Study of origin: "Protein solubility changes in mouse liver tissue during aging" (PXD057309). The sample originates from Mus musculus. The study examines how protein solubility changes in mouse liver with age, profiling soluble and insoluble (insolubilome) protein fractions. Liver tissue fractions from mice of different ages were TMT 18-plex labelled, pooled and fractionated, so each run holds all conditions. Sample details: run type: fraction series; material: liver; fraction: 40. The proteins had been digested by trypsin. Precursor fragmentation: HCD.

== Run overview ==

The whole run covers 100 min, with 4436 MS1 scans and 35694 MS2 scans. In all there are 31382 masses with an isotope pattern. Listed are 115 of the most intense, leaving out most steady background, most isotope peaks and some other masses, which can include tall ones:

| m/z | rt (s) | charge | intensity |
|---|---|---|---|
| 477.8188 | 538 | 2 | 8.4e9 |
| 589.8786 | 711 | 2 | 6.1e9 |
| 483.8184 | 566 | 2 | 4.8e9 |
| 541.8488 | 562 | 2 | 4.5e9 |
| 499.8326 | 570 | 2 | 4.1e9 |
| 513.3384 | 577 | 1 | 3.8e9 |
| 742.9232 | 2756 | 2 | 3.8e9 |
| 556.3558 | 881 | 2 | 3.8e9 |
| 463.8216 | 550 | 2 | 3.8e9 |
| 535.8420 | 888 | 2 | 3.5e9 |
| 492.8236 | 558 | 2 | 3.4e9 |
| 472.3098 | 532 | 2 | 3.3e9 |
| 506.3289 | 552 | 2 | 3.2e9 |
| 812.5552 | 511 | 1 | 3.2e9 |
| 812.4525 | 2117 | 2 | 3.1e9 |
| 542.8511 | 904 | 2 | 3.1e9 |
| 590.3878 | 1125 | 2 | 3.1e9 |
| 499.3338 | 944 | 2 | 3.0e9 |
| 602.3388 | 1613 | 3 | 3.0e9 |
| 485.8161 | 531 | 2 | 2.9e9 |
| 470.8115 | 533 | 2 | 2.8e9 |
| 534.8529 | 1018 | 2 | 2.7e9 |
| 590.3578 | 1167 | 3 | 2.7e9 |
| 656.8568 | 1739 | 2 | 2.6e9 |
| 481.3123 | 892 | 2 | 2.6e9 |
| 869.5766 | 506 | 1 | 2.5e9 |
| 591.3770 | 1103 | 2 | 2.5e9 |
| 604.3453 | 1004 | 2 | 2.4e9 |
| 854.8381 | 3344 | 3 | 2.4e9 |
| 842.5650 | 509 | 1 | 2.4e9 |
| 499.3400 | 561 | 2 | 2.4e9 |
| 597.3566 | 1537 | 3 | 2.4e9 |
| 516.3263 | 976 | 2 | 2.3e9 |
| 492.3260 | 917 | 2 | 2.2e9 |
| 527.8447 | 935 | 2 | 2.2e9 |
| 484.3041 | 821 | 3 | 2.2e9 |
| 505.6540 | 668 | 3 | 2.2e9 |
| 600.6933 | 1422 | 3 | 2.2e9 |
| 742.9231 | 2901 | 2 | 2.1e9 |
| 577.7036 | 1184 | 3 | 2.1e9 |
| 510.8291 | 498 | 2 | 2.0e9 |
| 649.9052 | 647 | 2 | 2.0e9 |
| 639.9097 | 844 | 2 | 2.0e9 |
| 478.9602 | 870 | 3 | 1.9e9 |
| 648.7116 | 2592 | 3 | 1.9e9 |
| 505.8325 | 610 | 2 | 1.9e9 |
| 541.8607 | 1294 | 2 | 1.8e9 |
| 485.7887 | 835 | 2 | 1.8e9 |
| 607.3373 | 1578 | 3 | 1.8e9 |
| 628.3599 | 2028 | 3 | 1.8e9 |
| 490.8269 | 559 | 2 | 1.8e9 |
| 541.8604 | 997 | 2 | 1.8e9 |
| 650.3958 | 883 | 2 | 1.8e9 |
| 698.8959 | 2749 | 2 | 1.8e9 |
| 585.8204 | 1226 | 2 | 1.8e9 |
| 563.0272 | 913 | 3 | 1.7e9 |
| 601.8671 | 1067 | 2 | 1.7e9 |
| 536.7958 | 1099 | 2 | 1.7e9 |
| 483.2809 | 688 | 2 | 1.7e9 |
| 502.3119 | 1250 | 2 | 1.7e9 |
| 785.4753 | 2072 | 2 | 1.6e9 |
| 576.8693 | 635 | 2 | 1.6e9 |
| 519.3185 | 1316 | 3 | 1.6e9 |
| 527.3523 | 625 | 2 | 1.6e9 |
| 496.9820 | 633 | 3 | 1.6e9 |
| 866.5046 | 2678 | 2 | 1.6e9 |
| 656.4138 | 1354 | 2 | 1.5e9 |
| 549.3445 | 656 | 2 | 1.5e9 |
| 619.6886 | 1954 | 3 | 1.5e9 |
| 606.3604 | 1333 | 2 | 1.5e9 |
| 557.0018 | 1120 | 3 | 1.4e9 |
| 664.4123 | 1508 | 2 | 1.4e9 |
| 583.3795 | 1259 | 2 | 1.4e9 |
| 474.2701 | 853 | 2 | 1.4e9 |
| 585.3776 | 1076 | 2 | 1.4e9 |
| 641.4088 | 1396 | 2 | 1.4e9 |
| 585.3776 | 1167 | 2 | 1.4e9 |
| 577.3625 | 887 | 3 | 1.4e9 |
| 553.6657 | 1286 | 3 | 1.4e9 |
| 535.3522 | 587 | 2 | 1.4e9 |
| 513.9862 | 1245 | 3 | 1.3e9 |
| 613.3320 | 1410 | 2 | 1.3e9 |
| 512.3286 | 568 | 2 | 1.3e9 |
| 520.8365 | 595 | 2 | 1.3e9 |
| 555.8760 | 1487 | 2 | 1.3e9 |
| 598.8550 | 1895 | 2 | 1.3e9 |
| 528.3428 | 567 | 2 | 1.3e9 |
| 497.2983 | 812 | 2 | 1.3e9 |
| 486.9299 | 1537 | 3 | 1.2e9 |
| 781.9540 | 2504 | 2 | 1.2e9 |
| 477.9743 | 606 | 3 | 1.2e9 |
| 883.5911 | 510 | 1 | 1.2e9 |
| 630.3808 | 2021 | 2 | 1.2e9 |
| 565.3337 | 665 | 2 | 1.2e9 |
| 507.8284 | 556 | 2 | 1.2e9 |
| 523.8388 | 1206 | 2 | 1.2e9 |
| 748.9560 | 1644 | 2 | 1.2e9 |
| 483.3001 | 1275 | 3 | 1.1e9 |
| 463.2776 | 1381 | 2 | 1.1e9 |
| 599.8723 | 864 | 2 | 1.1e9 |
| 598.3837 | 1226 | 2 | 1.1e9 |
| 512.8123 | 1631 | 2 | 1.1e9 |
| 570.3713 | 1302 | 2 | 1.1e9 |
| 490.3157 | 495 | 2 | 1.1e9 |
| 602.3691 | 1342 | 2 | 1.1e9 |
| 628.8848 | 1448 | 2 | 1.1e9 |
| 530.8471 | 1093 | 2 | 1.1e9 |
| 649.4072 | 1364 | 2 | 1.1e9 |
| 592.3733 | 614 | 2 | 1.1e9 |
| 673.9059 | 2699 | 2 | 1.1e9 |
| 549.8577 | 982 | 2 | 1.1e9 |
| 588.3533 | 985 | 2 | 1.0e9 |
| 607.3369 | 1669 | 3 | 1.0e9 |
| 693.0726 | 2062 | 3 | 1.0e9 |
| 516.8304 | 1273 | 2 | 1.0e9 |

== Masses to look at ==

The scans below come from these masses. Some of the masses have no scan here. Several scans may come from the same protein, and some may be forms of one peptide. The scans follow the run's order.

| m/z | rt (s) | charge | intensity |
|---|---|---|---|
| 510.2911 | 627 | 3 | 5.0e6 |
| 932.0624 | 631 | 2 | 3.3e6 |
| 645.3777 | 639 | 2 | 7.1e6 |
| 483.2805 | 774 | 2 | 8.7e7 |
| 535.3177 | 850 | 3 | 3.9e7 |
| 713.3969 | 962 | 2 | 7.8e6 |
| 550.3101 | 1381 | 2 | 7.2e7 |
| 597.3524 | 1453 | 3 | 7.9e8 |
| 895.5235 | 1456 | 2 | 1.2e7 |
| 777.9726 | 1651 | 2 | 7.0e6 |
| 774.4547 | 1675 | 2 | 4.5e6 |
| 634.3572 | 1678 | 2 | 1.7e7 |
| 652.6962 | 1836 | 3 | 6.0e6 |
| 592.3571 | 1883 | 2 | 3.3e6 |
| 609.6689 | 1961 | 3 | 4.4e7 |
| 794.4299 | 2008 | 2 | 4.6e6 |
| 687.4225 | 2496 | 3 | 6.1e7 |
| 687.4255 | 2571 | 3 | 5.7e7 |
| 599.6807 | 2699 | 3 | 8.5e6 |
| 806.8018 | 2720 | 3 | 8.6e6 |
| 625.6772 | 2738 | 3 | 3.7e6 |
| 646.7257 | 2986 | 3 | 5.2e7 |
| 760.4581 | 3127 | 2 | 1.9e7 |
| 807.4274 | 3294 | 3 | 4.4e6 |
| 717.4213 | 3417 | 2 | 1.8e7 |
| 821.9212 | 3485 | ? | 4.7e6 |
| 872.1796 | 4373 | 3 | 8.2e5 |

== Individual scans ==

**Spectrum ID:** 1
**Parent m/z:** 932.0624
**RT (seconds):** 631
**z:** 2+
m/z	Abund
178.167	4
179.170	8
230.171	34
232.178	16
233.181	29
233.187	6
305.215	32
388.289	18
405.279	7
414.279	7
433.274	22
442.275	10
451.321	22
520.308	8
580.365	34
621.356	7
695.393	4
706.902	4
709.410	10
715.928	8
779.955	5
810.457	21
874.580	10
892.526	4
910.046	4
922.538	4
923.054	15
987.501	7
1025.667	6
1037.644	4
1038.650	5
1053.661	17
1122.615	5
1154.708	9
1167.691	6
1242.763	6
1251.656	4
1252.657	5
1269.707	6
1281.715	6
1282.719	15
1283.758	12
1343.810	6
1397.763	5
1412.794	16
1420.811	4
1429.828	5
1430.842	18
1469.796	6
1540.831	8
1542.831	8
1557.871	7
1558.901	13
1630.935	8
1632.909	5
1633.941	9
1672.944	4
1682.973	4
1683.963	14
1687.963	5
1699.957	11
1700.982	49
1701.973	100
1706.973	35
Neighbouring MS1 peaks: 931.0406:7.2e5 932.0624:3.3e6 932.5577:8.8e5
Peptide call: (tmtpro)-QSTK(tmtpro)TEEK(tmtpro)
Certainty: almost certain
Next best: none in contention
From: Actin-binding LIM protein 1 (Ablim1, Q8K4G5)
Interpreted peaks: 580.365 -> y2, 305.215 -> whole tag, 433.274 -> b1, 451.321 -> y1, 810.457 -> y4, 1430.842 -> y7, 1053.661 -> b4, 1412.794 -> b7, 923.054 -> precursor-H2O^2, 1283.758 -> b6, 709.410 -> y3, 1154.708 -> b5, 520.308 -> b2, 715.928 -> y7^2, 405.279 -> a1, 621.356 -> b3, 1025.667 -> a4, 1343.810 -> y6, 1242.763 -> y5, 706.902 -> b7^2

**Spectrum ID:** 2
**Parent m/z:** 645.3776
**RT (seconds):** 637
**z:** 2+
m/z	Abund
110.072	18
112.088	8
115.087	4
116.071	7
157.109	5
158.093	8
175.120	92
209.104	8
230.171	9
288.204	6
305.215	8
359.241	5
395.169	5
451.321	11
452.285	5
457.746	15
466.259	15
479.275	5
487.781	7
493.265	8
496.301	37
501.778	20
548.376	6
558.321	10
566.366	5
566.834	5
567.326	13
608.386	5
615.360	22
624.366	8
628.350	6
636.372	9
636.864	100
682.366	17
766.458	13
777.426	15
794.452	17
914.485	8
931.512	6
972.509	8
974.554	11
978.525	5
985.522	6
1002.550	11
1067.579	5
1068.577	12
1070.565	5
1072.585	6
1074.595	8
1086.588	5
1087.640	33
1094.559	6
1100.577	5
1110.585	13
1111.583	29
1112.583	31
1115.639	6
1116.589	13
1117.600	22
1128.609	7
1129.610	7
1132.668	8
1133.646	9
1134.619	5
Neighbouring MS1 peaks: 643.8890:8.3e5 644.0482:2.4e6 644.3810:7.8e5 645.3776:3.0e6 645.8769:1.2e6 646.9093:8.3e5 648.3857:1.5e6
Peptide call: (tmtpro)-FRGEHALR
Certainty: almost certain
Next best: none in contention
From: NADH dehydrogenase [ubiquinone] iron-sulfur protein 8, mitochondrial (Ndufs8, Q8K3J1)
Interpreted peaks: 636.864 -> precursor-NH3^2, 175.120 -> y1, 496.301 -> y4, 1087.640 -> a7, 501.778 -> b6^2, 110.072 -> immonium H, 682.366 -> y6, 794.452 -> b4, 457.746 -> b5-NH3^2, 466.259 -> b5^2, 777.426 -> b4-NH3, 766.458 -> a4, 1002.550 -> b6, 974.554 -> a6, 558.321 -> b7^2, 636.372 -> precursor-H2O^2, 112.088 -> immonium R-NH3, 305.215 -> whole tag, 914.485 -> b5-NH3, 493.265 -> b6-NH3^2, 158.093 -> y1-NH3, 209.104 -> internal HA, 1115.639 -> b7, 931.512 -> b5, 985.522 -> b6-NH3, 288.204 -> y2, 157.109 -> y1-H2O, 479.275 -> y4-NH3, 395.169 -> internal GEHA, 452.285 -> b1, 359.241 -> y3, 608.386 -> b2

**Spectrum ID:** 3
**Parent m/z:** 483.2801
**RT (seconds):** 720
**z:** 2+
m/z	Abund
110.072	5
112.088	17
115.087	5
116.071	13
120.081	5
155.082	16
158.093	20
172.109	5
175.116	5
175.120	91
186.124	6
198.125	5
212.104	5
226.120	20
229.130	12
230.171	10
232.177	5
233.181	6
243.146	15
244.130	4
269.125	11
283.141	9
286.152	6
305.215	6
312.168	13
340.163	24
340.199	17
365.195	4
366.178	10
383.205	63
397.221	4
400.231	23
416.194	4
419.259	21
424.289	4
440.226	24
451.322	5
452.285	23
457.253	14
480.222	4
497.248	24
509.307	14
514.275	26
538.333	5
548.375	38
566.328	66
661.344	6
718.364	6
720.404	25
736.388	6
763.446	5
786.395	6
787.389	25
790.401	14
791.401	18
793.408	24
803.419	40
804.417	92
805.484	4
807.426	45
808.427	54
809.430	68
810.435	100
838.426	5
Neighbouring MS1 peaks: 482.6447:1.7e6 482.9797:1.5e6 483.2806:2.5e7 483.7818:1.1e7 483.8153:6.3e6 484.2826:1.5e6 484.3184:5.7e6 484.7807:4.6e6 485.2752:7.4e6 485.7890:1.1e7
Peptide call: (tmtpro)-FGGPGAR
Certainty: almost certain
Next best: none in contention
From: Small ribosomal subunit protein uS9 (Rps16, P14131)
Interpreted peaks: 175.120 -> y1, 566.328 -> b3, 383.205 -> y4-NH3, 514.275 -> y6, 720.404 -> b5, 440.226 -> y5-NH3, 497.248 -> y6-NH3, 400.231 -> y4, 452.285 -> b1, 226.120 -> internal PGA, 158.093 -> y1-NH3, 112.088 -> immonium R-NH3, 509.307 -> b2, 457.253 -> y5, 229.130 -> y5^2, 269.125 -> internal GGPG, 283.141 -> internal GPGA, 286.152 -> y3-NH3, 305.215 -> whole tag, 538.333 -> a3, 120.081 -> immonium F, 212.104 -> internal GGP, 424.289 -> a1

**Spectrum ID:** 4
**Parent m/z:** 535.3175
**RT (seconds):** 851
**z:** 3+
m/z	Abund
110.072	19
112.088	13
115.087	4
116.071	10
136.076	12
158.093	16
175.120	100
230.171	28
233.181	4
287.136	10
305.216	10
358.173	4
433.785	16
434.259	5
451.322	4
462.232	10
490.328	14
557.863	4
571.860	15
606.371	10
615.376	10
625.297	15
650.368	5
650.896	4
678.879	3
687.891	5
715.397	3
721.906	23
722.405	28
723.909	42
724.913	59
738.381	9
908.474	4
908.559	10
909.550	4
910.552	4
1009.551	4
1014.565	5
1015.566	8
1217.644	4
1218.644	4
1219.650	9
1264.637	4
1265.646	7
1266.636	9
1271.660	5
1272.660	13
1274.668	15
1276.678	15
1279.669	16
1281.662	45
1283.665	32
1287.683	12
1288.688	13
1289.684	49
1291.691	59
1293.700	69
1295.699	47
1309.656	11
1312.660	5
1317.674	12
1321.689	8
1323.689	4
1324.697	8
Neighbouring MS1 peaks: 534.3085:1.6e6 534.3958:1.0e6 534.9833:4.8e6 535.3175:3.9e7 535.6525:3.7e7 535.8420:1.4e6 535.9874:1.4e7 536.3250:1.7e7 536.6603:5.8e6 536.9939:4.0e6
Peptide call: (tmtpro)-EK(tmtpro)IYSAER
Certainty: almost certain
Next best: none in contention
From: Thioredoxin reductase 1, cytoplasmic (Txnrd1, Q9JMH6)
Interpreted peaks: 175.120 -> y1, 433.785 -> b2^2, 158.093 -> y1-NH3, 571.860 -> b4^2, 625.297 -> y5, 490.328 -> b3^2, 112.088 -> immonium R-NH3, 136.076 -> immonium Y, 462.232 -> y4, 615.376 -> b5^2, 305.216 -> whole tag, 287.136 -> y2-NH3, 606.371 -> b5-H2O^2, 738.381 -> y6, 434.259 -> b1, 358.173 -> y3-NH3, 650.896 -> b6^2

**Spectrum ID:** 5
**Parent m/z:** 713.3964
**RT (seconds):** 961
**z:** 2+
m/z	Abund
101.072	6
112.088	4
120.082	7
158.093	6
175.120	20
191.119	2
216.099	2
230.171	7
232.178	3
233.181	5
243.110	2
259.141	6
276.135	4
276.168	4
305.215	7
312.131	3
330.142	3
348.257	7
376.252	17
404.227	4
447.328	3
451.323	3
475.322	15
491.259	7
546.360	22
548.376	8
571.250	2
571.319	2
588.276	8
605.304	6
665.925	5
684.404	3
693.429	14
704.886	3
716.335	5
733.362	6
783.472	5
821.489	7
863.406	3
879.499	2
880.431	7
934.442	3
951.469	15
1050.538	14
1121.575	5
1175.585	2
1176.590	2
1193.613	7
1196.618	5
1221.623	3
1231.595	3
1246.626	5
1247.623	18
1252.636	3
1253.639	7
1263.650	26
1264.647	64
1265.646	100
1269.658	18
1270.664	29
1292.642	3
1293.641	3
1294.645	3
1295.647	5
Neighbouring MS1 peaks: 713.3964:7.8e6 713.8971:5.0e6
Peptide call: (tmtpro)-AVAFQNSQTR
Certainty: almost certain
Next best: none in contention
From: Cytochrome b-c1 complex subunit 2, mitochondrial (Uqcrc2, Q9DB77)
Interpreted peaks: 546.360 -> b3, 175.120 -> y1, 376.252 -> b1, 475.322 -> b2, 951.469 -> y8, 1050.538 -> y9, 693.429 -> b4, 588.276 -> y5-NH3, 305.215 -> whole tag, 880.431 -> y7, 120.082 -> immonium F, 491.259 -> y4, 348.257 -> a1, 821.489 -> b5, 733.362 -> y6, 605.304 -> y5, 158.093 -> y1-NH3, 101.072 -> immonium Q, 259.141 -> y2-NH3, 716.335 -> y6-NH3, 276.168 -> y2, 112.088 -> immonium R-NH3, 404.227 -> y3, 704.886 -> precursor-NH3^2, 447.328 -> a2, 863.406 -> y7-NH3, 330.142 -> internal QNS, 934.442 -> y8-NH3, 312.131 -> internal QNS-H2O

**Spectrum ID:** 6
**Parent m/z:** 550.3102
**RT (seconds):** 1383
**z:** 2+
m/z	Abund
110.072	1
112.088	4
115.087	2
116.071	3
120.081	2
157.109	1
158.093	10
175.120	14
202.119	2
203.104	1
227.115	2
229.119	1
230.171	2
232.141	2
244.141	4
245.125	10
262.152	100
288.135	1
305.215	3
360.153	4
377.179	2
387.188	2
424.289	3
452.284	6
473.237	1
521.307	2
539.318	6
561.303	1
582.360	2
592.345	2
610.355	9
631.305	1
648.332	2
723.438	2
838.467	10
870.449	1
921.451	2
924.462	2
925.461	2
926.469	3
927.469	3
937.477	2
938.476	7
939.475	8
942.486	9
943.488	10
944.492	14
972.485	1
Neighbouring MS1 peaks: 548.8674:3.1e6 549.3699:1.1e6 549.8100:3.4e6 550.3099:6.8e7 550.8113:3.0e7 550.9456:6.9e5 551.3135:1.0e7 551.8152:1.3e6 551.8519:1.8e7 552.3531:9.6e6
Peptide call: (tmtpro)-FSALDSR
Certainty: almost certain
Next best: none in contention
From: UDP-glucose:glycoprotein glucosyltransferase 1 (Uggt1, Q6P5E4)
Interpreted peaks: 262.152 -> y2, 175.120 -> y1, 838.467 -> b5, 245.125 -> y2-NH3, 158.093 -> y1-NH3, 610.355 -> b3, 452.284 -> b1, 539.318 -> b2, 244.141 -> y2-H2O, 112.088 -> immonium R-NH3, 360.153 -> y3-NH3, 305.215 -> whole tag, 424.289 -> a1, 723.438 -> b4, 582.360 -> a3, 648.332 -> y6, 377.179 -> y3, 120.081 -> immonium F, 387.188 -> internal SALD, 592.345 -> b3-H2O, 521.307 -> b2-H2O, 229.119 -> internal LD, 157.109 -> y1-H2O, 473.237 -> y4-NH3, 561.303 -> y5, 631.305 -> y6-NH3

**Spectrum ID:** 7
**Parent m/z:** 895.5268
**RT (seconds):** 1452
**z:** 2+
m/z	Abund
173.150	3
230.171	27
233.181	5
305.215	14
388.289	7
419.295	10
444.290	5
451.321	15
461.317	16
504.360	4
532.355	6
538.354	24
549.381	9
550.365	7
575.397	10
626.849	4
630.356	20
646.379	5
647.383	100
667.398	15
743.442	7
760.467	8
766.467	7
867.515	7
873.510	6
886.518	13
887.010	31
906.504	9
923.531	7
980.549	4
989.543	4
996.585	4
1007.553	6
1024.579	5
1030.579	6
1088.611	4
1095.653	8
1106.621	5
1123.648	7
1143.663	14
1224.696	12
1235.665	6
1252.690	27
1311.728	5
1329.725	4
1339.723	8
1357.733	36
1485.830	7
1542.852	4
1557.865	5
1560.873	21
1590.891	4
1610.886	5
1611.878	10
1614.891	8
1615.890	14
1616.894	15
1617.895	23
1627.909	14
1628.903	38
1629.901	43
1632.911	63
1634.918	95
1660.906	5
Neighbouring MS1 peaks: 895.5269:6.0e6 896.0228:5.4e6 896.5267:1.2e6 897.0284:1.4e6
Peptide call: (tmtpro)-RADLYTVESK(tmtpro)
Certainty: almost certain
Next best: none in contention
From: Omega-amidase NIT2 (Nit2, Q9JHW2)
Interpreted peaks: 647.383 -> b3, 887.010 -> precursor-NH3^2, 1252.690 -> b8, 538.354 -> y2, 630.356 -> b3-NH3, 461.317 -> b1, 667.398 -> y3, 451.321 -> y1, 1143.663 -> y7, 305.215 -> whole tag, 886.518 -> precursor-H2O^2, 1224.696 -> a8, 906.504 -> b5-NH3, 760.467 -> b4, 1339.723 -> b9, 1095.653 -> a7, 867.515 -> y5, 766.467 -> y4, 1123.648 -> b7, 743.442 -> b4-NH3, 923.531 -> b5, 1007.553 -> b6-NH3, 1030.579 -> y6, 1235.665 -> b8-NH3, 532.355 -> b2, 1024.579 -> b6, 1311.728 -> y9-H2O, 1106.621 -> b7-NH3, 504.360 -> a2, 626.849 -> b8^2, 1329.725 -> y9, 996.585 -> a6

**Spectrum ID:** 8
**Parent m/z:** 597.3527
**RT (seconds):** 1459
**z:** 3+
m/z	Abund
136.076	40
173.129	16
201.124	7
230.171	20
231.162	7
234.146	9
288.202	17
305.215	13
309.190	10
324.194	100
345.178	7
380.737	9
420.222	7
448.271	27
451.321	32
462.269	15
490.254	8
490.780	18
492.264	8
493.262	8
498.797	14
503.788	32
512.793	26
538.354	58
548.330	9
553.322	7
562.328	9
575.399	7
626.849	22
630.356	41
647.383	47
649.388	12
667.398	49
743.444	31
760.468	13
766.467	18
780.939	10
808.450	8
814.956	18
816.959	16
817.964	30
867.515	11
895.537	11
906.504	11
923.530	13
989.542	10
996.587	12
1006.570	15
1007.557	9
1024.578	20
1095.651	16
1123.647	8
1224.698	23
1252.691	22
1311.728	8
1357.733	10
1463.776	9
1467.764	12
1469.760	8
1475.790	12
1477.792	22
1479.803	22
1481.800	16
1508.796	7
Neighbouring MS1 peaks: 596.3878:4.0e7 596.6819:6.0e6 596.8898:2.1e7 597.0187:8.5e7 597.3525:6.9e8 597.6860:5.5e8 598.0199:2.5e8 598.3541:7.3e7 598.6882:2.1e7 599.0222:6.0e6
The same neutral mass as scan 7, in a different charge state and at about the same time. Shared peaks include scan 7's b7, b8, b8^2, y1, y2, y3, y4 and y5.
Peptide call: (tmtpro)-RADLYTVESK(tmtpro)
Certainty: almost certain
Next best: none in contention
From: Omega-amidase NIT2 (Nit2, Q9JHW2)
Interpreted peaks: 324.194 -> b3^2, 538.354 -> y2, 667.398 -> y3, 647.383 -> b3, 630.356 -> b3-NH3, 136.076 -> immonium Y, 451.321 -> y1, 503.788 -> b6-H2O^2, 743.444 -> b4-NH3, 512.793 -> b6^2, 1224.698 -> a8, 1252.691 -> b8, 626.849 -> b8^2, 1024.578 -> b6, 766.467 -> y4, 1095.651 -> a7, 173.129 -> internal TV-CO, 462.269 -> b5^2, 1006.570 -> b6-H2O, 305.215 -> whole tag, 760.468 -> b4, 923.530 -> b5, 996.587 -> a6, 649.388 -> y3-H2O, 906.504 -> b5-NH3, 867.515 -> y5, 895.537 -> a5, 1007.557 -> b6-NH3, 380.737 -> b4^2, 562.328 -> b7^2, 1123.647 -> b7, 1311.728 -> y9-H2O, 553.322 -> b7-H2O^2, 201.124 -> internal TV, 231.162 -> b1^2

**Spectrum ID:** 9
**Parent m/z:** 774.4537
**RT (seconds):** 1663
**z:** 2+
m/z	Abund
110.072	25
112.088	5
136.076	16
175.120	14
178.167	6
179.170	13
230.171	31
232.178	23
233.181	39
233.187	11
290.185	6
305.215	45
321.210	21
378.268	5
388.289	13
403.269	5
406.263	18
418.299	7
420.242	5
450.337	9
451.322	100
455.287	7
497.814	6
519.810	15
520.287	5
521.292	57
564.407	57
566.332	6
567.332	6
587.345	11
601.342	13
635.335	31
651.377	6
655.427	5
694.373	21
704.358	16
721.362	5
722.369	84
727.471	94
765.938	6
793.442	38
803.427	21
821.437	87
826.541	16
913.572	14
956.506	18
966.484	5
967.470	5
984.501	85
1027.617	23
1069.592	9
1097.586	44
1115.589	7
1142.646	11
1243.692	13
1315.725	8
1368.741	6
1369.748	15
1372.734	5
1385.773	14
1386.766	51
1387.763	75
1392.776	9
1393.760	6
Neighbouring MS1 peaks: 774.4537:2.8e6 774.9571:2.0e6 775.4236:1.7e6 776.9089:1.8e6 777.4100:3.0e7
Peptide call: (tmtpro)-TDNSVYLK(tmtpro)
Certainty: almost certain
Next best: none in contention
From: Suppressor of SWI4 1 homolog (Ppan, Q91YU8)
Interpreted peaks: 451.322 -> y1, 727.471 -> y3, 821.437 -> b5, 984.501 -> b6, 722.369 -> b4, 564.407 -> y2, 521.292 -> b2, 305.215 -> whole tag, 1097.586 -> b7, 793.442 -> a5, 635.335 -> b3, 1027.617 -> y6, 803.427 -> b5-H2O, 694.373 -> a4, 406.263 -> b1, 956.506 -> a6, 136.076 -> immonium Y, 704.358 -> b4-H2O, 826.541 -> y4, 913.572 -> y5, 1142.646 -> y7, 1069.592 -> a7, 765.938 -> precursor-NH3^2, 378.268 -> a1, 966.484 -> b6-H2O, 967.470 -> b6-NH3

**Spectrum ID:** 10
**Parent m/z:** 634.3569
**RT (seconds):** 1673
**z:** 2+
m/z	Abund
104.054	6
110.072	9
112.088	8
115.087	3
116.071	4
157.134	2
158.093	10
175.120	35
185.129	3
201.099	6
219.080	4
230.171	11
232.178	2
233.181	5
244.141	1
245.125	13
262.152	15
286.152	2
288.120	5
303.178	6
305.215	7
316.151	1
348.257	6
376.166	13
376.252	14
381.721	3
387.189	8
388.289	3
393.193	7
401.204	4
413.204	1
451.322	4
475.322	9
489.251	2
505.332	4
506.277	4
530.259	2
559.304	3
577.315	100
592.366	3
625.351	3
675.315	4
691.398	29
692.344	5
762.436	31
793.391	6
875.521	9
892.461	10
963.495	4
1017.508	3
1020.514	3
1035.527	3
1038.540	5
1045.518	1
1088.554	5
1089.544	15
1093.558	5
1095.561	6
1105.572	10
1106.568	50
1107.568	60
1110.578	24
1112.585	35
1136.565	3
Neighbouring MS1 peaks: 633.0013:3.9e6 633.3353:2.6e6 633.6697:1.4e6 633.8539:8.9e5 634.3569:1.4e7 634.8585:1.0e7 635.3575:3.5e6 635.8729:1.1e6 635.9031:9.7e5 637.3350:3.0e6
Peptide call: (tmtpro)-AVTDAIMSR
Certainty: almost certain
Next best: none in contention
From: E3 ubiquitin-protein ligase synoviolin (Syvn1, Q9DBY1)
Interpreted peaks: 577.315 -> y5, 175.120 -> y1, 762.436 -> b5, 691.398 -> b4, 262.152 -> y2, 376.252 -> b1, 376.166 -> y3-NH3, 245.125 -> y2-NH3, 158.093 -> y1-NH3, 892.461 -> y8, 475.322 -> b2, 875.521 -> b6, 112.088 -> immonium R-NH3, 387.189 -> internal VTDA, 305.215 -> whole tag, 393.193 -> y3, 104.054 -> immonium M, 793.391 -> y7, 348.257 -> a1, 288.120 -> internal TDA, 692.344 -> y6, 219.080 -> internal MS, 401.204 -> internal TDAI, 675.315 -> y6-NH3, 506.277 -> y4, 625.351 -> precursor-H2O^2, 559.304 -> y5-H2O, 185.129 -> internal AI, 489.251 -> y4-NH3, 157.134 -> internal AI-CO, 244.141 -> y2-H2O, 316.151 -> internal VTD

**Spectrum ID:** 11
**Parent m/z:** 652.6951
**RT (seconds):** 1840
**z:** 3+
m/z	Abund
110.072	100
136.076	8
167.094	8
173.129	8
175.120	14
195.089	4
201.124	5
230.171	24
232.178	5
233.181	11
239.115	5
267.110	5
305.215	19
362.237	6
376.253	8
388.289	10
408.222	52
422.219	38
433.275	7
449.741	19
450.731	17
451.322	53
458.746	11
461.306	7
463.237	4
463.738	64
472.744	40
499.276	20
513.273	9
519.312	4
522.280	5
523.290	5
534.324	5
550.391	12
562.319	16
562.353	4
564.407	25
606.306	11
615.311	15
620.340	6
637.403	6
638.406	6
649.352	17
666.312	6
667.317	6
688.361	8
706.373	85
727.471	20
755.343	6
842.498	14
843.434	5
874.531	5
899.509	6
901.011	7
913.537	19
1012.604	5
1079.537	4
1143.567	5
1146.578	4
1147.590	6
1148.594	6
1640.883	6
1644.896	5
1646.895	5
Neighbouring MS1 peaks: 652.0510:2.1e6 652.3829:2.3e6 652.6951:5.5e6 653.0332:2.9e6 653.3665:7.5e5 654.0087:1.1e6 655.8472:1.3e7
Peptide call: (tmtpro)-AGESGHTVADYLK(tmtpro)
Certainty: almost certain
Next best: none in contention
From: Dual specificity tyrosine-phosphorylation-regulated kinase 1A (Dyrk1a, Q61214)
Interpreted peaks: 110.072 -> immonium H, 706.373 -> b5, 463.738 -> b7-H2O^2, 451.322 -> y1, 472.744 -> b7^2, 422.219 -> b6^2, 564.407 -> y2, 727.471 -> y3, 305.215 -> whole tag, 913.537 -> y5, 649.352 -> b4, 562.319 -> b3, 615.311 -> b10^2, 842.498 -> y4, 606.306 -> b10-H2O^2, 513.273 -> b8-H2O^2, 173.129 -> internal TV-CO, 688.361 -> b5-H2O, 167.094 -> internal GH-CO, 136.076 -> immonium Y, 376.253 -> b1, 433.275 -> b2, 1012.604 -> y6, 843.434 -> b6, 201.124 -> internal TV, 239.115 -> internal HT, 522.280 -> b8^2, 534.324 -> a3, 195.089 -> internal GH

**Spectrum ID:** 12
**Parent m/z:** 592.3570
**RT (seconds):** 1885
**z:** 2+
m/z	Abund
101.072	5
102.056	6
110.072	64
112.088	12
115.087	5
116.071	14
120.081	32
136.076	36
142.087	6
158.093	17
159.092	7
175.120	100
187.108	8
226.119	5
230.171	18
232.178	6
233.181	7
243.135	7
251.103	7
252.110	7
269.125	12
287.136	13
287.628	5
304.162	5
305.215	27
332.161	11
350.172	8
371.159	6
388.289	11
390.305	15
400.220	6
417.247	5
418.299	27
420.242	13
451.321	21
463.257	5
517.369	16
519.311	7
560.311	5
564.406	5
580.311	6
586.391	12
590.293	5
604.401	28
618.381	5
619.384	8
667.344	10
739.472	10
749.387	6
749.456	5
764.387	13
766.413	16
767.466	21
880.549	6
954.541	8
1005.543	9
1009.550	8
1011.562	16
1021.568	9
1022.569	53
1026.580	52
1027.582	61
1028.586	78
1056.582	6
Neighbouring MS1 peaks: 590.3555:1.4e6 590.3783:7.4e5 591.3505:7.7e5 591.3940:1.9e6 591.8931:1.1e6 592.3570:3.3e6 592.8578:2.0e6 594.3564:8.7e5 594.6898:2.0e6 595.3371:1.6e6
Peptide call: (tmtpro)-IVSYIER
Certainty: almost certain
Next best: none in contention
From: Short-chain dehydrogenase/reductase family 42E member 1 (Sdr42e1, Q9D665)
Interpreted peaks: 175.120 -> y1, 136.076 -> immonium Y, 604.401 -> b3, 305.215 -> whole tag, 418.299 -> b1, 767.466 -> b4, 158.093 -> y1-NH3, 766.413 -> y6, 517.369 -> b2, 390.305 -> a1, 287.136 -> y2-NH3, 586.391 -> b3-H2O, 112.088 -> immonium R-NH3, 332.161 -> internal VSY-H2O, 739.472 -> a4, 667.344 -> y5, 350.172 -> internal VSY, 400.220 -> y3-NH3, 580.311 -> y4, 749.387 -> y6-NH3, 880.549 -> b5, 102.056 -> immonium E, 417.247 -> y3, 304.162 -> y2, 463.257 -> internal VSYI, 749.456 -> b4-H2O

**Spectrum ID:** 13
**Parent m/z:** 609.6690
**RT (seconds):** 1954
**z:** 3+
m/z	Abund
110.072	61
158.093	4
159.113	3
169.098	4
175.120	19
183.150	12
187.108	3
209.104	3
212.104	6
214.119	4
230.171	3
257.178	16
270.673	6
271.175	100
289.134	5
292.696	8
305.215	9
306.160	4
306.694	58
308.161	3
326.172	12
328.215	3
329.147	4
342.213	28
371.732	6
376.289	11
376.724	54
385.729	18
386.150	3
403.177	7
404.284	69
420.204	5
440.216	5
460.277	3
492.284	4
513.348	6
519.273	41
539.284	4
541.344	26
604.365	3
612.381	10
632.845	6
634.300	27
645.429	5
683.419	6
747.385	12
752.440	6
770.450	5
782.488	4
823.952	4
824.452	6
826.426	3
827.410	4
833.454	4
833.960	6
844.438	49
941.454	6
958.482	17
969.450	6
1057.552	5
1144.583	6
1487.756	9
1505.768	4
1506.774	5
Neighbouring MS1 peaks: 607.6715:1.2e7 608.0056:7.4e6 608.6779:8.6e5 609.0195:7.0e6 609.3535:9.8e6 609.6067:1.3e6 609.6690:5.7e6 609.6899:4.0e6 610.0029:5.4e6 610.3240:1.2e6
Peptide call: (tmtpro)-VHAASVNPIDVNMR
Certainty: almost certain
Next best: none in contention
From: NAD(P)H oxidoreductase RTN4IP1, mitochondrial (Rtn4ip1, Q924D0)
Interpreted peaks: 271.175 -> b2^2, 404.284 -> b1, 110.072 -> immonium H, 306.694 -> b3^2, 376.724 -> b5-H2O^2, 844.438 -> y7, 519.273 -> y4, 342.213 -> b4^2, 634.300 -> y5, 541.344 -> b2, 175.120 -> y1, 385.729 -> b5^2, 958.482 -> y8, 747.385 -> y6, 326.172 -> internal PID, 376.289 -> a1, 612.381 -> b3, 305.215 -> whole tag, 403.177 -> y3-NH3, 1144.583 -> y10, 941.454 -> y8-NH3, 752.440 -> b5-H2O, 513.348 -> a2, 683.419 -> b4, 212.104 -> internal NP, 289.134 -> y2-NH3, 440.216 -> internal NPID, 770.450 -> b5, 1057.552 -> y9, 420.204 -> y3, 214.119 -> internal VN, 158.093 -> y1-NH3, 169.098 -> internal SV-H2O, 329.147 -> internal DVN, 306.160 -> y2, 539.284 -> internal PIDVN, 492.284 -> b7^2, 827.410 -> y7-NH3, 159.113 -> internal SV-CO, 826.426 -> y7-H2O, 209.104 -> internal HA, 187.108 -> internal SV

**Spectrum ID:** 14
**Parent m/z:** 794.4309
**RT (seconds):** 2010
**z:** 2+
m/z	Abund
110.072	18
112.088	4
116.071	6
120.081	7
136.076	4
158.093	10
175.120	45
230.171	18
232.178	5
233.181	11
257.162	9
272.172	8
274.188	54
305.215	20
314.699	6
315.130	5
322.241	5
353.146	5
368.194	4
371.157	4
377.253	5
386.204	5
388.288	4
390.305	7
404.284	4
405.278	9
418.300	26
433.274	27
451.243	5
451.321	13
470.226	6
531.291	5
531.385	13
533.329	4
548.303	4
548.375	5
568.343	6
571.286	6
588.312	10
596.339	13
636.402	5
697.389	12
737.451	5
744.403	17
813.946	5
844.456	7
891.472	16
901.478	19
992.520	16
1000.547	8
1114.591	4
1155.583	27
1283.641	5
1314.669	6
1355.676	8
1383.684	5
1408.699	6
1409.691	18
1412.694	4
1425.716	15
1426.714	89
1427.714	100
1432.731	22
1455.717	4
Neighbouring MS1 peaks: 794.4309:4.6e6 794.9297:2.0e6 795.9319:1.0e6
Peptide call: (tmtpro)-QYTFGVGGAEVR
Certainty: almost certain
Next best: none in contention
From: C-reactive protein (Crp, P14847)
Interpreted peaks: 274.188 -> y2, 175.120 -> y1, 433.274 -> b1, 1155.583 -> y11, 305.215 -> whole tag, 901.478 -> b5, 744.403 -> y8, 992.520 -> y10, 891.472 -> y9, 596.339 -> b2, 697.389 -> b3, 588.312 -> y6, 158.093 -> y1-NH3, 257.162 -> y2-NH3, 405.278 -> a1, 1000.547 -> b6, 120.081 -> immonium F, 844.456 -> b4, 1314.669 -> b10, 568.343 -> a2, 571.286 -> y6-NH3, 531.291 -> y5, 315.130 -> internal GGAE, 386.204 -> y3-NH3, 1114.591 -> b8, 136.076 -> immonium Y, 112.088 -> immonium R-NH3

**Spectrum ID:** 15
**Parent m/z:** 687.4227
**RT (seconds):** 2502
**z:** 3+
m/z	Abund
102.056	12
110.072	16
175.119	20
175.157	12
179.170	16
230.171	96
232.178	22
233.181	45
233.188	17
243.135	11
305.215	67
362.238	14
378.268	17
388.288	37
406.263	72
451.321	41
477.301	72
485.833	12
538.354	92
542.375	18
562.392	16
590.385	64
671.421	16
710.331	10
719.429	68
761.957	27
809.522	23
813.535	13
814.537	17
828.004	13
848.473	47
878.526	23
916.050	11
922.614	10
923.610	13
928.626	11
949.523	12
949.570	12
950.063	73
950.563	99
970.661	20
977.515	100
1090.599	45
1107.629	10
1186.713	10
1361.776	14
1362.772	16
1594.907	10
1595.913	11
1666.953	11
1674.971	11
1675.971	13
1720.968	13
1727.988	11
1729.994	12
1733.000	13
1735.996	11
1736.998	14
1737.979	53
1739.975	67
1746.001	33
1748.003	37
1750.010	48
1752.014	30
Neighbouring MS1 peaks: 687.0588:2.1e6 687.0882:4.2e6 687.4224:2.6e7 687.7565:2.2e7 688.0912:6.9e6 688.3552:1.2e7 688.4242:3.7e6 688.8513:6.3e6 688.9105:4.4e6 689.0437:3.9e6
Peptide call: (tmtpro)-TALEEEIK(tmtpro)SK(tmtpro)
Certainty: almost certain
Next best: none in contention
From: Ras GTPase-activating-like protein IQGAP2 (Iqgap2, Q3UQ44)
Interpreted peaks: 977.515 -> b6, 538.354 -> y2, 406.263 -> b1, 477.301 -> b2, 719.429 -> b4, 305.215 -> whole tag, 590.385 -> b3, 848.473 -> b5, 1090.599 -> b7, 451.321 -> y1, 761.957 -> b8^2, 970.661 -> y3, 542.375 -> y4^2, 378.268 -> a1, 671.421 -> y6^2, 562.392 -> a3, 828.004 -> y9^2, 949.523 -> a6, 102.056 -> immonium E, 485.833 -> y3^2

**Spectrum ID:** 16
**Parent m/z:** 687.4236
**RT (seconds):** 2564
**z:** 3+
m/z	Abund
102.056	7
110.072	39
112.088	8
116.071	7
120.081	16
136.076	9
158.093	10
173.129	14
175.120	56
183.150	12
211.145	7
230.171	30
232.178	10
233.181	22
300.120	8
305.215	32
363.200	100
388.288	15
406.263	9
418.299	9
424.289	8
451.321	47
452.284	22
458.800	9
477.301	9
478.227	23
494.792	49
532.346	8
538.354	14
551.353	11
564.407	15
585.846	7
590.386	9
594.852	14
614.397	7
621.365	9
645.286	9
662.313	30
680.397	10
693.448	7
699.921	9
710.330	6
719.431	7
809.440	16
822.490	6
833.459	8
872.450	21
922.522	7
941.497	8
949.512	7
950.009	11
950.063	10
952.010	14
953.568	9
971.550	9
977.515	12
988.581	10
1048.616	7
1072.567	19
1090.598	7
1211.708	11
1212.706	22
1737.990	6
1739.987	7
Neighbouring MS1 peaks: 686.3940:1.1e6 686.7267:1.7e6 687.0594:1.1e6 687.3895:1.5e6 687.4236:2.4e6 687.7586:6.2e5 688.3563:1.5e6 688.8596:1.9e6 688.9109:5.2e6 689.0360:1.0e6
The same precursor as scan 15. Shared peaks include that scan's b1, b2, b3, b4, b6, b7, y1 and y2.
Peptide call: (tmtpro)-TALEEEIK(tmtpro)SK(tmtpro)
Certainty: highly likely
Next best: none in contention
From: Ras GTPase-activating-like protein IQGAP2 (Iqgap2, Q3UQ44)
Interpreted peaks: 451.321 -> y1, 305.215 -> whole tag, 538.354 -> y2, 977.515 -> b6, 590.386 -> b3, 406.263 -> b1, 477.301 -> b2, 102.056 -> immonium E, 719.431 -> b4, 1090.598 -> b7

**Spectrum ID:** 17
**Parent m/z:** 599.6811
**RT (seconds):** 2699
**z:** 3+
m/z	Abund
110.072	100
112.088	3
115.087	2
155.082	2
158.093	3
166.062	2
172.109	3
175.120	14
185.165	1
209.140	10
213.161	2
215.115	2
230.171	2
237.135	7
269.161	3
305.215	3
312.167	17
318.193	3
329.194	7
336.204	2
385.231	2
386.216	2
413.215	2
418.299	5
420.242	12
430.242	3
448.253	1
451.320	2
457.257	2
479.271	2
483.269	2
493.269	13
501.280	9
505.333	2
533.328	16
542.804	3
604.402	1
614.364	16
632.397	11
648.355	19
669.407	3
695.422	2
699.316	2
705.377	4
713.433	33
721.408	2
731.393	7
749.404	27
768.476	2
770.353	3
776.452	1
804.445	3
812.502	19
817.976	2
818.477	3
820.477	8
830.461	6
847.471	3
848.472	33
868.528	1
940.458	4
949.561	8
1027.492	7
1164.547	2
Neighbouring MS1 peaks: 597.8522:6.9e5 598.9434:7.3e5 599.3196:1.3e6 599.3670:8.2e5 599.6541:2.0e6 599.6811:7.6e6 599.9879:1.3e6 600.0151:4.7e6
Peptide call: (tmtpro)-LDDTVHVVIATPGR
Certainty: almost certain
Next best: none in contention
From: Probable ATP-dependent RNA helicase DDX6 (Ddx6, P54823)
Interpreted peaks: 110.072 -> immonium H, 713.433 -> y7, 848.472 -> b5, 749.404 -> b4, 812.502 -> y8, 648.355 -> b3, 312.167 -> y3-NH3, 533.328 -> b2, 614.364 -> y6, 175.120 -> y1, 493.269 -> b6^2, 209.140 -> internal VH-CO, 501.280 -> y5, 820.477 -> a5, 949.561 -> y9, 329.194 -> y3, 237.135 -> internal VH, 731.393 -> b4-H2O, 830.461 -> b5-H2O, 418.299 -> b1, 158.093 -> y1-NH3, 430.242 -> y4, 542.804 -> b7^2, 112.088 -> immonium R-NH3, 305.215 -> whole tag, 721.408 -> a4, 213.161 -> internal VI, 695.422 -> y7-H2O, 505.333 -> a2, 215.115 -> y2-NH3, 336.204 -> internal VHV, 413.215 -> y4-NH3, 155.082 -> internal PG, 483.269 -> y5-H2O, 185.165 -> internal VI-CO

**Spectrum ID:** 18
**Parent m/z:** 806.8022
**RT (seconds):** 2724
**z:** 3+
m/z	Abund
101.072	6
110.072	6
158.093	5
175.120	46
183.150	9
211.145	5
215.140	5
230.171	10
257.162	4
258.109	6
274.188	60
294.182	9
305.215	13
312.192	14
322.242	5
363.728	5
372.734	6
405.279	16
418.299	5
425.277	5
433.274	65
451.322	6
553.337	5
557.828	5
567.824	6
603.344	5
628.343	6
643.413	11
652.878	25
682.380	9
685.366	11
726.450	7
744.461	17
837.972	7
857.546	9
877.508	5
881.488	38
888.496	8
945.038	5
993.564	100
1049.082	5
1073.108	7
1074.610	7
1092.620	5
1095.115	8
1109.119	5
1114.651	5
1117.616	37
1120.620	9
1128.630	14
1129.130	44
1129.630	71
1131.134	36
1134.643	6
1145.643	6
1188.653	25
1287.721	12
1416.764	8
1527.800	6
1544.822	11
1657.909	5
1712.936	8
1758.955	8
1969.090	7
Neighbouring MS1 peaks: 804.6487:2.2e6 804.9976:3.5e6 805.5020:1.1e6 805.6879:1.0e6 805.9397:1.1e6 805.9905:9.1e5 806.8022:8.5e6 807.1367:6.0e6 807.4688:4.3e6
Peptide call: (tmtpro)-QPLTIQEVAPRPVGPQEVR
Certainty: almost certain
Next best: none in contention
From: Quinone oxidoreductase-like protein 2 (Cryzl2, Q3UNZ8)
Interpreted peaks: 993.564 -> y18^2, 433.274 -> b1, 274.188 -> y2, 175.120 -> y1, 881.488 -> y8, 1117.616 -> y10-NH3, 1188.653 -> y11-NH3, 652.878 -> y12^2, 744.461 -> b4, 405.279 -> a1, 312.192 -> internal PLT, 305.215 -> whole tag, 1287.721 -> y12-NH3, 643.413 -> b3, 685.366 -> y6, 1544.822 -> y14-NH3, 682.380 -> internal PLTIQE, 183.150 -> internal PL-CO, 294.182 -> internal PLT-H2O, 857.546 -> b5, 1416.764 -> y13-NH3, 1758.955 -> y16-NH3, 888.496 -> y16^2, 726.450 -> b4-H2O, 1073.108 -> b17^2, 1969.090 -> y18-NH3, 837.972 -> y15^2, 101.072 -> immonium Q, 258.109 -> internal QE, 628.343 -> y5, 1134.643 -> y10, 567.824 -> y10^2, 945.038 -> y17^2, 158.093 -> y1-NH3, 1114.651 -> b7, 1657.909 -> y15-NH3, 211.145 -> internal PL, 425.277 -> internal PLTI, 215.140 -> internal LT, 553.337 -> internal PLTIQ, 603.344 -> y11^2, 257.162 -> y2-NH3

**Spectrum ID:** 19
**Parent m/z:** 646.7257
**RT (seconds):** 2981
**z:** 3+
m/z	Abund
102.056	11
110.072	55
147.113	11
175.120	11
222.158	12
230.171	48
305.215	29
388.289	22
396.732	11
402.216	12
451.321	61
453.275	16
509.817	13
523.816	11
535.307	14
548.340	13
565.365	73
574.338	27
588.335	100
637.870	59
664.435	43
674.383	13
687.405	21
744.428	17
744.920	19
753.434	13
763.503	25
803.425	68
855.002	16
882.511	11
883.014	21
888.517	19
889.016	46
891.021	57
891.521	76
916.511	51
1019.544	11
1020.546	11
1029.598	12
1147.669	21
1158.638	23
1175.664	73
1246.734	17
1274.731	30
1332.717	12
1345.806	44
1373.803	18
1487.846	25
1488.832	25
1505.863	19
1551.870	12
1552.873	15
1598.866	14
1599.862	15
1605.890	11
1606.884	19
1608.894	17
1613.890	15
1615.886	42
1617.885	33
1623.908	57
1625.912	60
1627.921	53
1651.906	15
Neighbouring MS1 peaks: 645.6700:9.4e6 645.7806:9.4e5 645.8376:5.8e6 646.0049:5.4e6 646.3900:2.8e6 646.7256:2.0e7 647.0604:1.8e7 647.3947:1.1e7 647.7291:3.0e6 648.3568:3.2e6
Peptide call: (tmtpro)-TERELLEVVNK(tmtpro)
Certainty: almost certain
Next best: none in contention
From: S-adenosylmethionine synthase isoform type-1 (Mat1a, Q91X83)
Interpreted peaks: 588.335 -> b7^2, 565.365 -> y2, 1175.664 -> b7, 803.425 -> b4-NH3, 451.321 -> y1, 637.870 -> b8^2, 916.511 -> b5-NH3, 1345.806 -> a9, 664.435 -> y3, 1274.731 -> b8, 305.215 -> whole tag, 763.503 -> y4, 1487.846 -> b10, 1158.638 -> b7-NH3, 687.405 -> b9^2, 1147.669 -> a7, 1373.803 -> b9, 1246.734 -> a8, 744.428 -> b10^2, 535.307 -> b2, 548.340 -> y2-NH3, 674.383 -> b3-NH3, 402.216 -> b4-NH3^2, 1029.598 -> b6-NH3, 102.056 -> immonium E, 523.816 -> b6^2

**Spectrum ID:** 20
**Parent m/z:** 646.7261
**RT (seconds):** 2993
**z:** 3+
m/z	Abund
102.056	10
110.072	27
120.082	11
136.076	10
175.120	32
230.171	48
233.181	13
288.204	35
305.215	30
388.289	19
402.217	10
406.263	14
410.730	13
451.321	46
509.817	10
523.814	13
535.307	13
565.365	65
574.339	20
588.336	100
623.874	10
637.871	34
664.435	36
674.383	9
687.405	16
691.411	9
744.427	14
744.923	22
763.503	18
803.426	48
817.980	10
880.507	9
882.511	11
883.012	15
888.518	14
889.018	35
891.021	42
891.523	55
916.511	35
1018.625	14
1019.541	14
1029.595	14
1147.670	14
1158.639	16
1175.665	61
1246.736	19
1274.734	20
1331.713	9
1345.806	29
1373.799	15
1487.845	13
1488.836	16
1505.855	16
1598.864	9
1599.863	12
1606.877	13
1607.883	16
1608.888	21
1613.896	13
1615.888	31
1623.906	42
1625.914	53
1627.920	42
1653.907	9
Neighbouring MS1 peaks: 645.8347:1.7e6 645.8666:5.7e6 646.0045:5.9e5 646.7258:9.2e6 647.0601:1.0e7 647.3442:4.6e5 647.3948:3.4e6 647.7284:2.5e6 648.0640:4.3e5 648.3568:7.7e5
The same precursor as scan 19 and at about the same time. The peaks in common include that scan's b9, b9^2, b10, b10^2, y1, y2, y3 and y4.
Peptide call: (tmtpro)-TERELLEVVNK(tmtpro)
Certainty: almost certain
Next best: none in contention
From: S-adenosylmethionine synthase isoform type-1 (Mat1a, Q91X83)
Interpreted peaks: 588.336 -> b7^2, 565.365 -> y2, 1175.665 -> b7, 803.426 -> b4-NH3, 451.321 -> y1, 664.435 -> y3, 916.511 -> b5-NH3, 637.871 -> b8^2, 305.215 -> whole tag, 1345.806 -> a9, 744.923 -> b10^2+i, 1274.734 -> b8, 1246.736 -> a8, 763.503 -> y4, 1158.639 -> b7-NH3, 687.405 -> b9^2, 1488.836 -> b10+i, 1373.799 -> b9, 1029.595 -> b6-NH3, 744.427 -> b10^2, 1147.670 -> a7, 406.263 -> b1, 535.307 -> b2, 410.730 -> b4^2, 523.814 -> b6^2, 1487.845 -> b10, 102.056 -> immonium E, 402.217 -> b4-NH3^2, 674.383 -> b3-NH3, 691.411 -> b3

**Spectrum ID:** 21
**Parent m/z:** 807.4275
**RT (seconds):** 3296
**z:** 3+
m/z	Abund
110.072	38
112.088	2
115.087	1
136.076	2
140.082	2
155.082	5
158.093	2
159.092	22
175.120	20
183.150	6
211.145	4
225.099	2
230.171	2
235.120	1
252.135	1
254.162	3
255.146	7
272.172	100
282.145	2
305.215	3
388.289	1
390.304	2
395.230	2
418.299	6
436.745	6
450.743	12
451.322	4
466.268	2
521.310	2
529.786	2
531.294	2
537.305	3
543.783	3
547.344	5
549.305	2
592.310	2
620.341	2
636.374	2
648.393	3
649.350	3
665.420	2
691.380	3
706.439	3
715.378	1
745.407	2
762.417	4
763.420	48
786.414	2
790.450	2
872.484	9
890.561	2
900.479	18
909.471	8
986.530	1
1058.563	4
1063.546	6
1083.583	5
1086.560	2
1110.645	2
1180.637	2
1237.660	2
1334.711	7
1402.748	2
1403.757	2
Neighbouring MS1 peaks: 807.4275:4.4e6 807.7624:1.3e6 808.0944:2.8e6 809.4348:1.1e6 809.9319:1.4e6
Peptide call: (tmtpro)-IETDHWPGPPSLAAVGTDPR
Certainty: almost certain
Next best: none in contention
From: Actin-binding LIM protein 1 (Ablim1, Q8K4G5)
Interpreted peaks: 272.172 -> y2, 763.420 -> b4, 110.072 -> immonium H, 159.092 -> immonium W, 175.120 -> y1, 900.479 -> b5, 450.743 -> b5^2, 872.484 -> a5, 255.146 -> y2-NH3, 1334.711 -> y14, 418.299 -> b1, 547.344 -> b2, 155.082 -> internal PG, 1083.583 -> y11, 1058.563 -> a6, 254.162 -> y2-H2O, 537.305 -> internal PPSLAA, 543.783 -> b6^2, 305.215 -> whole tag, 648.393 -> b3, 466.268 -> internal PPSLA, 390.304 -> a1, 1086.560 -> b6, 1180.637 -> y12, 786.414 -> y8, 1237.660 -> y13, 549.305 -> internal PGPPSL, 158.093 -> y1-NH3, 745.407 -> b4-H2O, 282.145 -> internal PPS, 112.088 -> immonium R-NH3, 395.230 -> internal PPSL, 592.310 -> b7^2, 986.530 -> y10, 252.135 -> internal PGP, 715.378 -> y7

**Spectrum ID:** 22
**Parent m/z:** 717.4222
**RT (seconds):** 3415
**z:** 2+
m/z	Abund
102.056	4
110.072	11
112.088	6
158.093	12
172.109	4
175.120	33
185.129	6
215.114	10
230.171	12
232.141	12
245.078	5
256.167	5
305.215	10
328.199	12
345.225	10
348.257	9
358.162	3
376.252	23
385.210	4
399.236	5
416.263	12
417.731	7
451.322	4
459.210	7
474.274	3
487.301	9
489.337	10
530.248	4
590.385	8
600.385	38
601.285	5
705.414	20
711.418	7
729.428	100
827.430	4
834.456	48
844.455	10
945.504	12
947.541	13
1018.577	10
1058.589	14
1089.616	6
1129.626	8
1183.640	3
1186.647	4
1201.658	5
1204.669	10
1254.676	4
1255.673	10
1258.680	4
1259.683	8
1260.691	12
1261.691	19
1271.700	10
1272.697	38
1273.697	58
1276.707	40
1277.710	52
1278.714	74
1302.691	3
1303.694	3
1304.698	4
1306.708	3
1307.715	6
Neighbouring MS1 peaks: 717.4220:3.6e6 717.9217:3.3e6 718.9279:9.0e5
Peptide call: (tmtpro)-ALTDELAALGR
Certainty: almost certain
Next best: none in contention
From: Estradiol 17-beta-dehydrogenase 11 (Hsd17b11, Q9EQ06)
Interpreted peaks: 729.428 -> y7, 834.456 -> b5, 600.385 -> y6, 175.120 -> y1, 376.252 -> b1, 705.414 -> b4, 1058.589 -> y10, 947.541 -> b6, 416.263 -> y4, 158.093 -> y1-NH3, 945.504 -> y9, 232.141 -> y2, 328.199 -> y3-NH3, 489.337 -> b2, 215.114 -> y2-NH3, 844.455 -> y8, 1018.577 -> b7, 305.215 -> whole tag, 345.225 -> y3, 487.301 -> y5, 348.257 -> a1, 590.385 -> b3, 711.418 -> y7-H2O, 459.210 -> internal LTDE, 1089.616 -> b8, 112.088 -> immonium R-NH3, 185.129 -> internal LA, 245.078 -> internal DE, 399.236 -> y4-NH3, 256.167 -> internal LAA, 102.056 -> immonium E, 827.430 -> y8-NH3, 385.210 -> internal ELAA, 358.162 -> internal DEL

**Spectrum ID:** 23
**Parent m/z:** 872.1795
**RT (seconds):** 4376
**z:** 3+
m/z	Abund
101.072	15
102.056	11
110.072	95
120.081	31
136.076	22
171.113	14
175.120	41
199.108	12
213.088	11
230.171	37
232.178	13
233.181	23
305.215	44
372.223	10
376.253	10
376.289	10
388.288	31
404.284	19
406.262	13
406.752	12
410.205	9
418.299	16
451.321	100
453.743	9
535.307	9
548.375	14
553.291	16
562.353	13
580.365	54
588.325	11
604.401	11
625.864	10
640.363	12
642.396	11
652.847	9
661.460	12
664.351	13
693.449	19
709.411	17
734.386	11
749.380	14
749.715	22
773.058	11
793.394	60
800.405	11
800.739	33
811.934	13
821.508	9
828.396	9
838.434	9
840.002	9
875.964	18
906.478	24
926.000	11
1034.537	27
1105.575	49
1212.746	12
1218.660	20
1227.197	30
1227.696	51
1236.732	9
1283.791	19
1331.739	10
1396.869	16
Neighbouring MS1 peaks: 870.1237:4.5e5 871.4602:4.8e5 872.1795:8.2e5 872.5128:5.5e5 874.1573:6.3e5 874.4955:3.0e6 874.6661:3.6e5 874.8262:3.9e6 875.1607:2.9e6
Peptide call: (tmtpro)-TEEELQAILAAK(tmtpro)EEK(tmtpro)
Certainty: almost certain
Next best: none in contention
From: Suppressor of SWI4 1 homolog (Ppan, Q91YU8)
Interpreted peaks: 451.321 -> y1, 793.394 -> b4, 580.365 -> y2, 1105.575 -> b7, 305.215 -> whole tag, 1034.537 -> b6, 906.478 -> b5, 1218.660 -> b8, 1283.791 -> y6, 709.411 -> y3, 1396.869 -> y7, 101.072 -> immonium Q, 664.351 -> b3, 406.262 -> b1, 562.353 -> y2-H2O, 1212.746 -> y5, 642.396 -> y6^2, 102.056 -> immonium E, 1331.739 -> b9, 535.307 -> b2

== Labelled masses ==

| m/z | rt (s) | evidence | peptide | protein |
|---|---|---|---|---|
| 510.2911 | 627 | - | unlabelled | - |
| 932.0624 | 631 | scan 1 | (tmtpro)-QSTK(tmtpro)TEEK(tmtpro) | Ablim1 |
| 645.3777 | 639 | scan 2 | (tmtpro)-FRGEHALR | Ndufs8 |
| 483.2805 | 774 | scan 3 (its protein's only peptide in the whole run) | (tmtpro)-FGGPGAR | Rps16 (rests on one peptide) |
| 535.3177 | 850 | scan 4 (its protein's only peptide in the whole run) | (tmtpro)-EK(tmtpro)IYSAER | Txnrd1 (rests on one peptide) |
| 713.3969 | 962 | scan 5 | (tmtpro)-AVAFQNSQTR | Uqcrc2 |
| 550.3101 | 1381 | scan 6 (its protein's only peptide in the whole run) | (tmtpro)-FSALDSR | Uggt1 (rests on one peptide) |
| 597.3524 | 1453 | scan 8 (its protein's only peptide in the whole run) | (tmtpro)-RADLYTVESK(tmtpro) | Nit2 (rests on one peptide) |
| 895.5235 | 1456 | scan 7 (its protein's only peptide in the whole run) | (tmtpro)-RADLYTVESK(tmtpro) | Nit2 (rests on one peptide) |
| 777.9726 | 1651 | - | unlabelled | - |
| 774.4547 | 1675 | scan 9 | (tmtpro)-TDNSVYLK(tmtpro) | Ppan |
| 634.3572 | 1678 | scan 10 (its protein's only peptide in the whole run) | (tmtpro)-AVTDAIMSR | Syvn1 (rests on one peptide) |
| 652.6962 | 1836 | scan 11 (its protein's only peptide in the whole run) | (tmtpro)-AGESGHTVADYLK(tmtpro) | Dyrk1a (rests on one peptide) |
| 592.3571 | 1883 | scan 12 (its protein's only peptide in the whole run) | (tmtpro)-IVSYIER | Sdr42e1 (rests on one peptide) |
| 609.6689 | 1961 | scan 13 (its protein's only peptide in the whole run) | (tmtpro)-VHAASVNPIDVNMR | Rtn4ip1 (rests on one peptide) |
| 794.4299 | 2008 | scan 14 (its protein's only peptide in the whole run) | (tmtpro)-QYTFGVGGAEVR | Crp (rests on one peptide) |
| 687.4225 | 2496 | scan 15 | (tmtpro)-TALEEEIK(tmtpro)SK(tmtpro) | Iqgap2 |
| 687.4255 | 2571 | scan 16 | (tmtpro)-TALEEEIK(tmtpro)SK(tmtpro) | Iqgap2 |
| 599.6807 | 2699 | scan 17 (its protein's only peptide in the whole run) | (tmtpro)-LDDTVHVVIATPGR | Ddx6 (rests on one peptide) |
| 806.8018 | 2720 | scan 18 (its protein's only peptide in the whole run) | (tmtpro)-QPLTIQEVAPRPVGPQEVR | Cryzl2 (rests on one peptide) |
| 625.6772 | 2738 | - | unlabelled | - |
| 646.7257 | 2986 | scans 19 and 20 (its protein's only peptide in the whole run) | (tmtpro)-TERELLEVVNK(tmtpro) | Mat1a (rests on one peptide) |
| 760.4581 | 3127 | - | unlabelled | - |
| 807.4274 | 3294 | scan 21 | (tmtpro)-IETDHWPGPPSLAAVGTDPR | Ablim1 |
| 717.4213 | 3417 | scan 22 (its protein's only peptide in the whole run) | (tmtpro)-ALTDELAALGR | Hsd17b11 (rests on one peptide) |
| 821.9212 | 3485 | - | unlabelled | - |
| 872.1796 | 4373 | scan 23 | (tmtpro)-TEEELQAILAAK(tmtpro)EEK(tmtpro) | Ppan |

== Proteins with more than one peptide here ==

- Scans 1 and 21: 2 peptides of Actin-binding LIM protein 1 (Ablim1, Q8K4G5). These scans cover residues 338-345 and 648-667 of its 861 residues.
- Scans 9 and 23: 2 peptides of Suppressor of SWI4 1 homolog (Ppan, Q91YU8). These scans cover residues 91-98 and 304-318 of its 470 residues.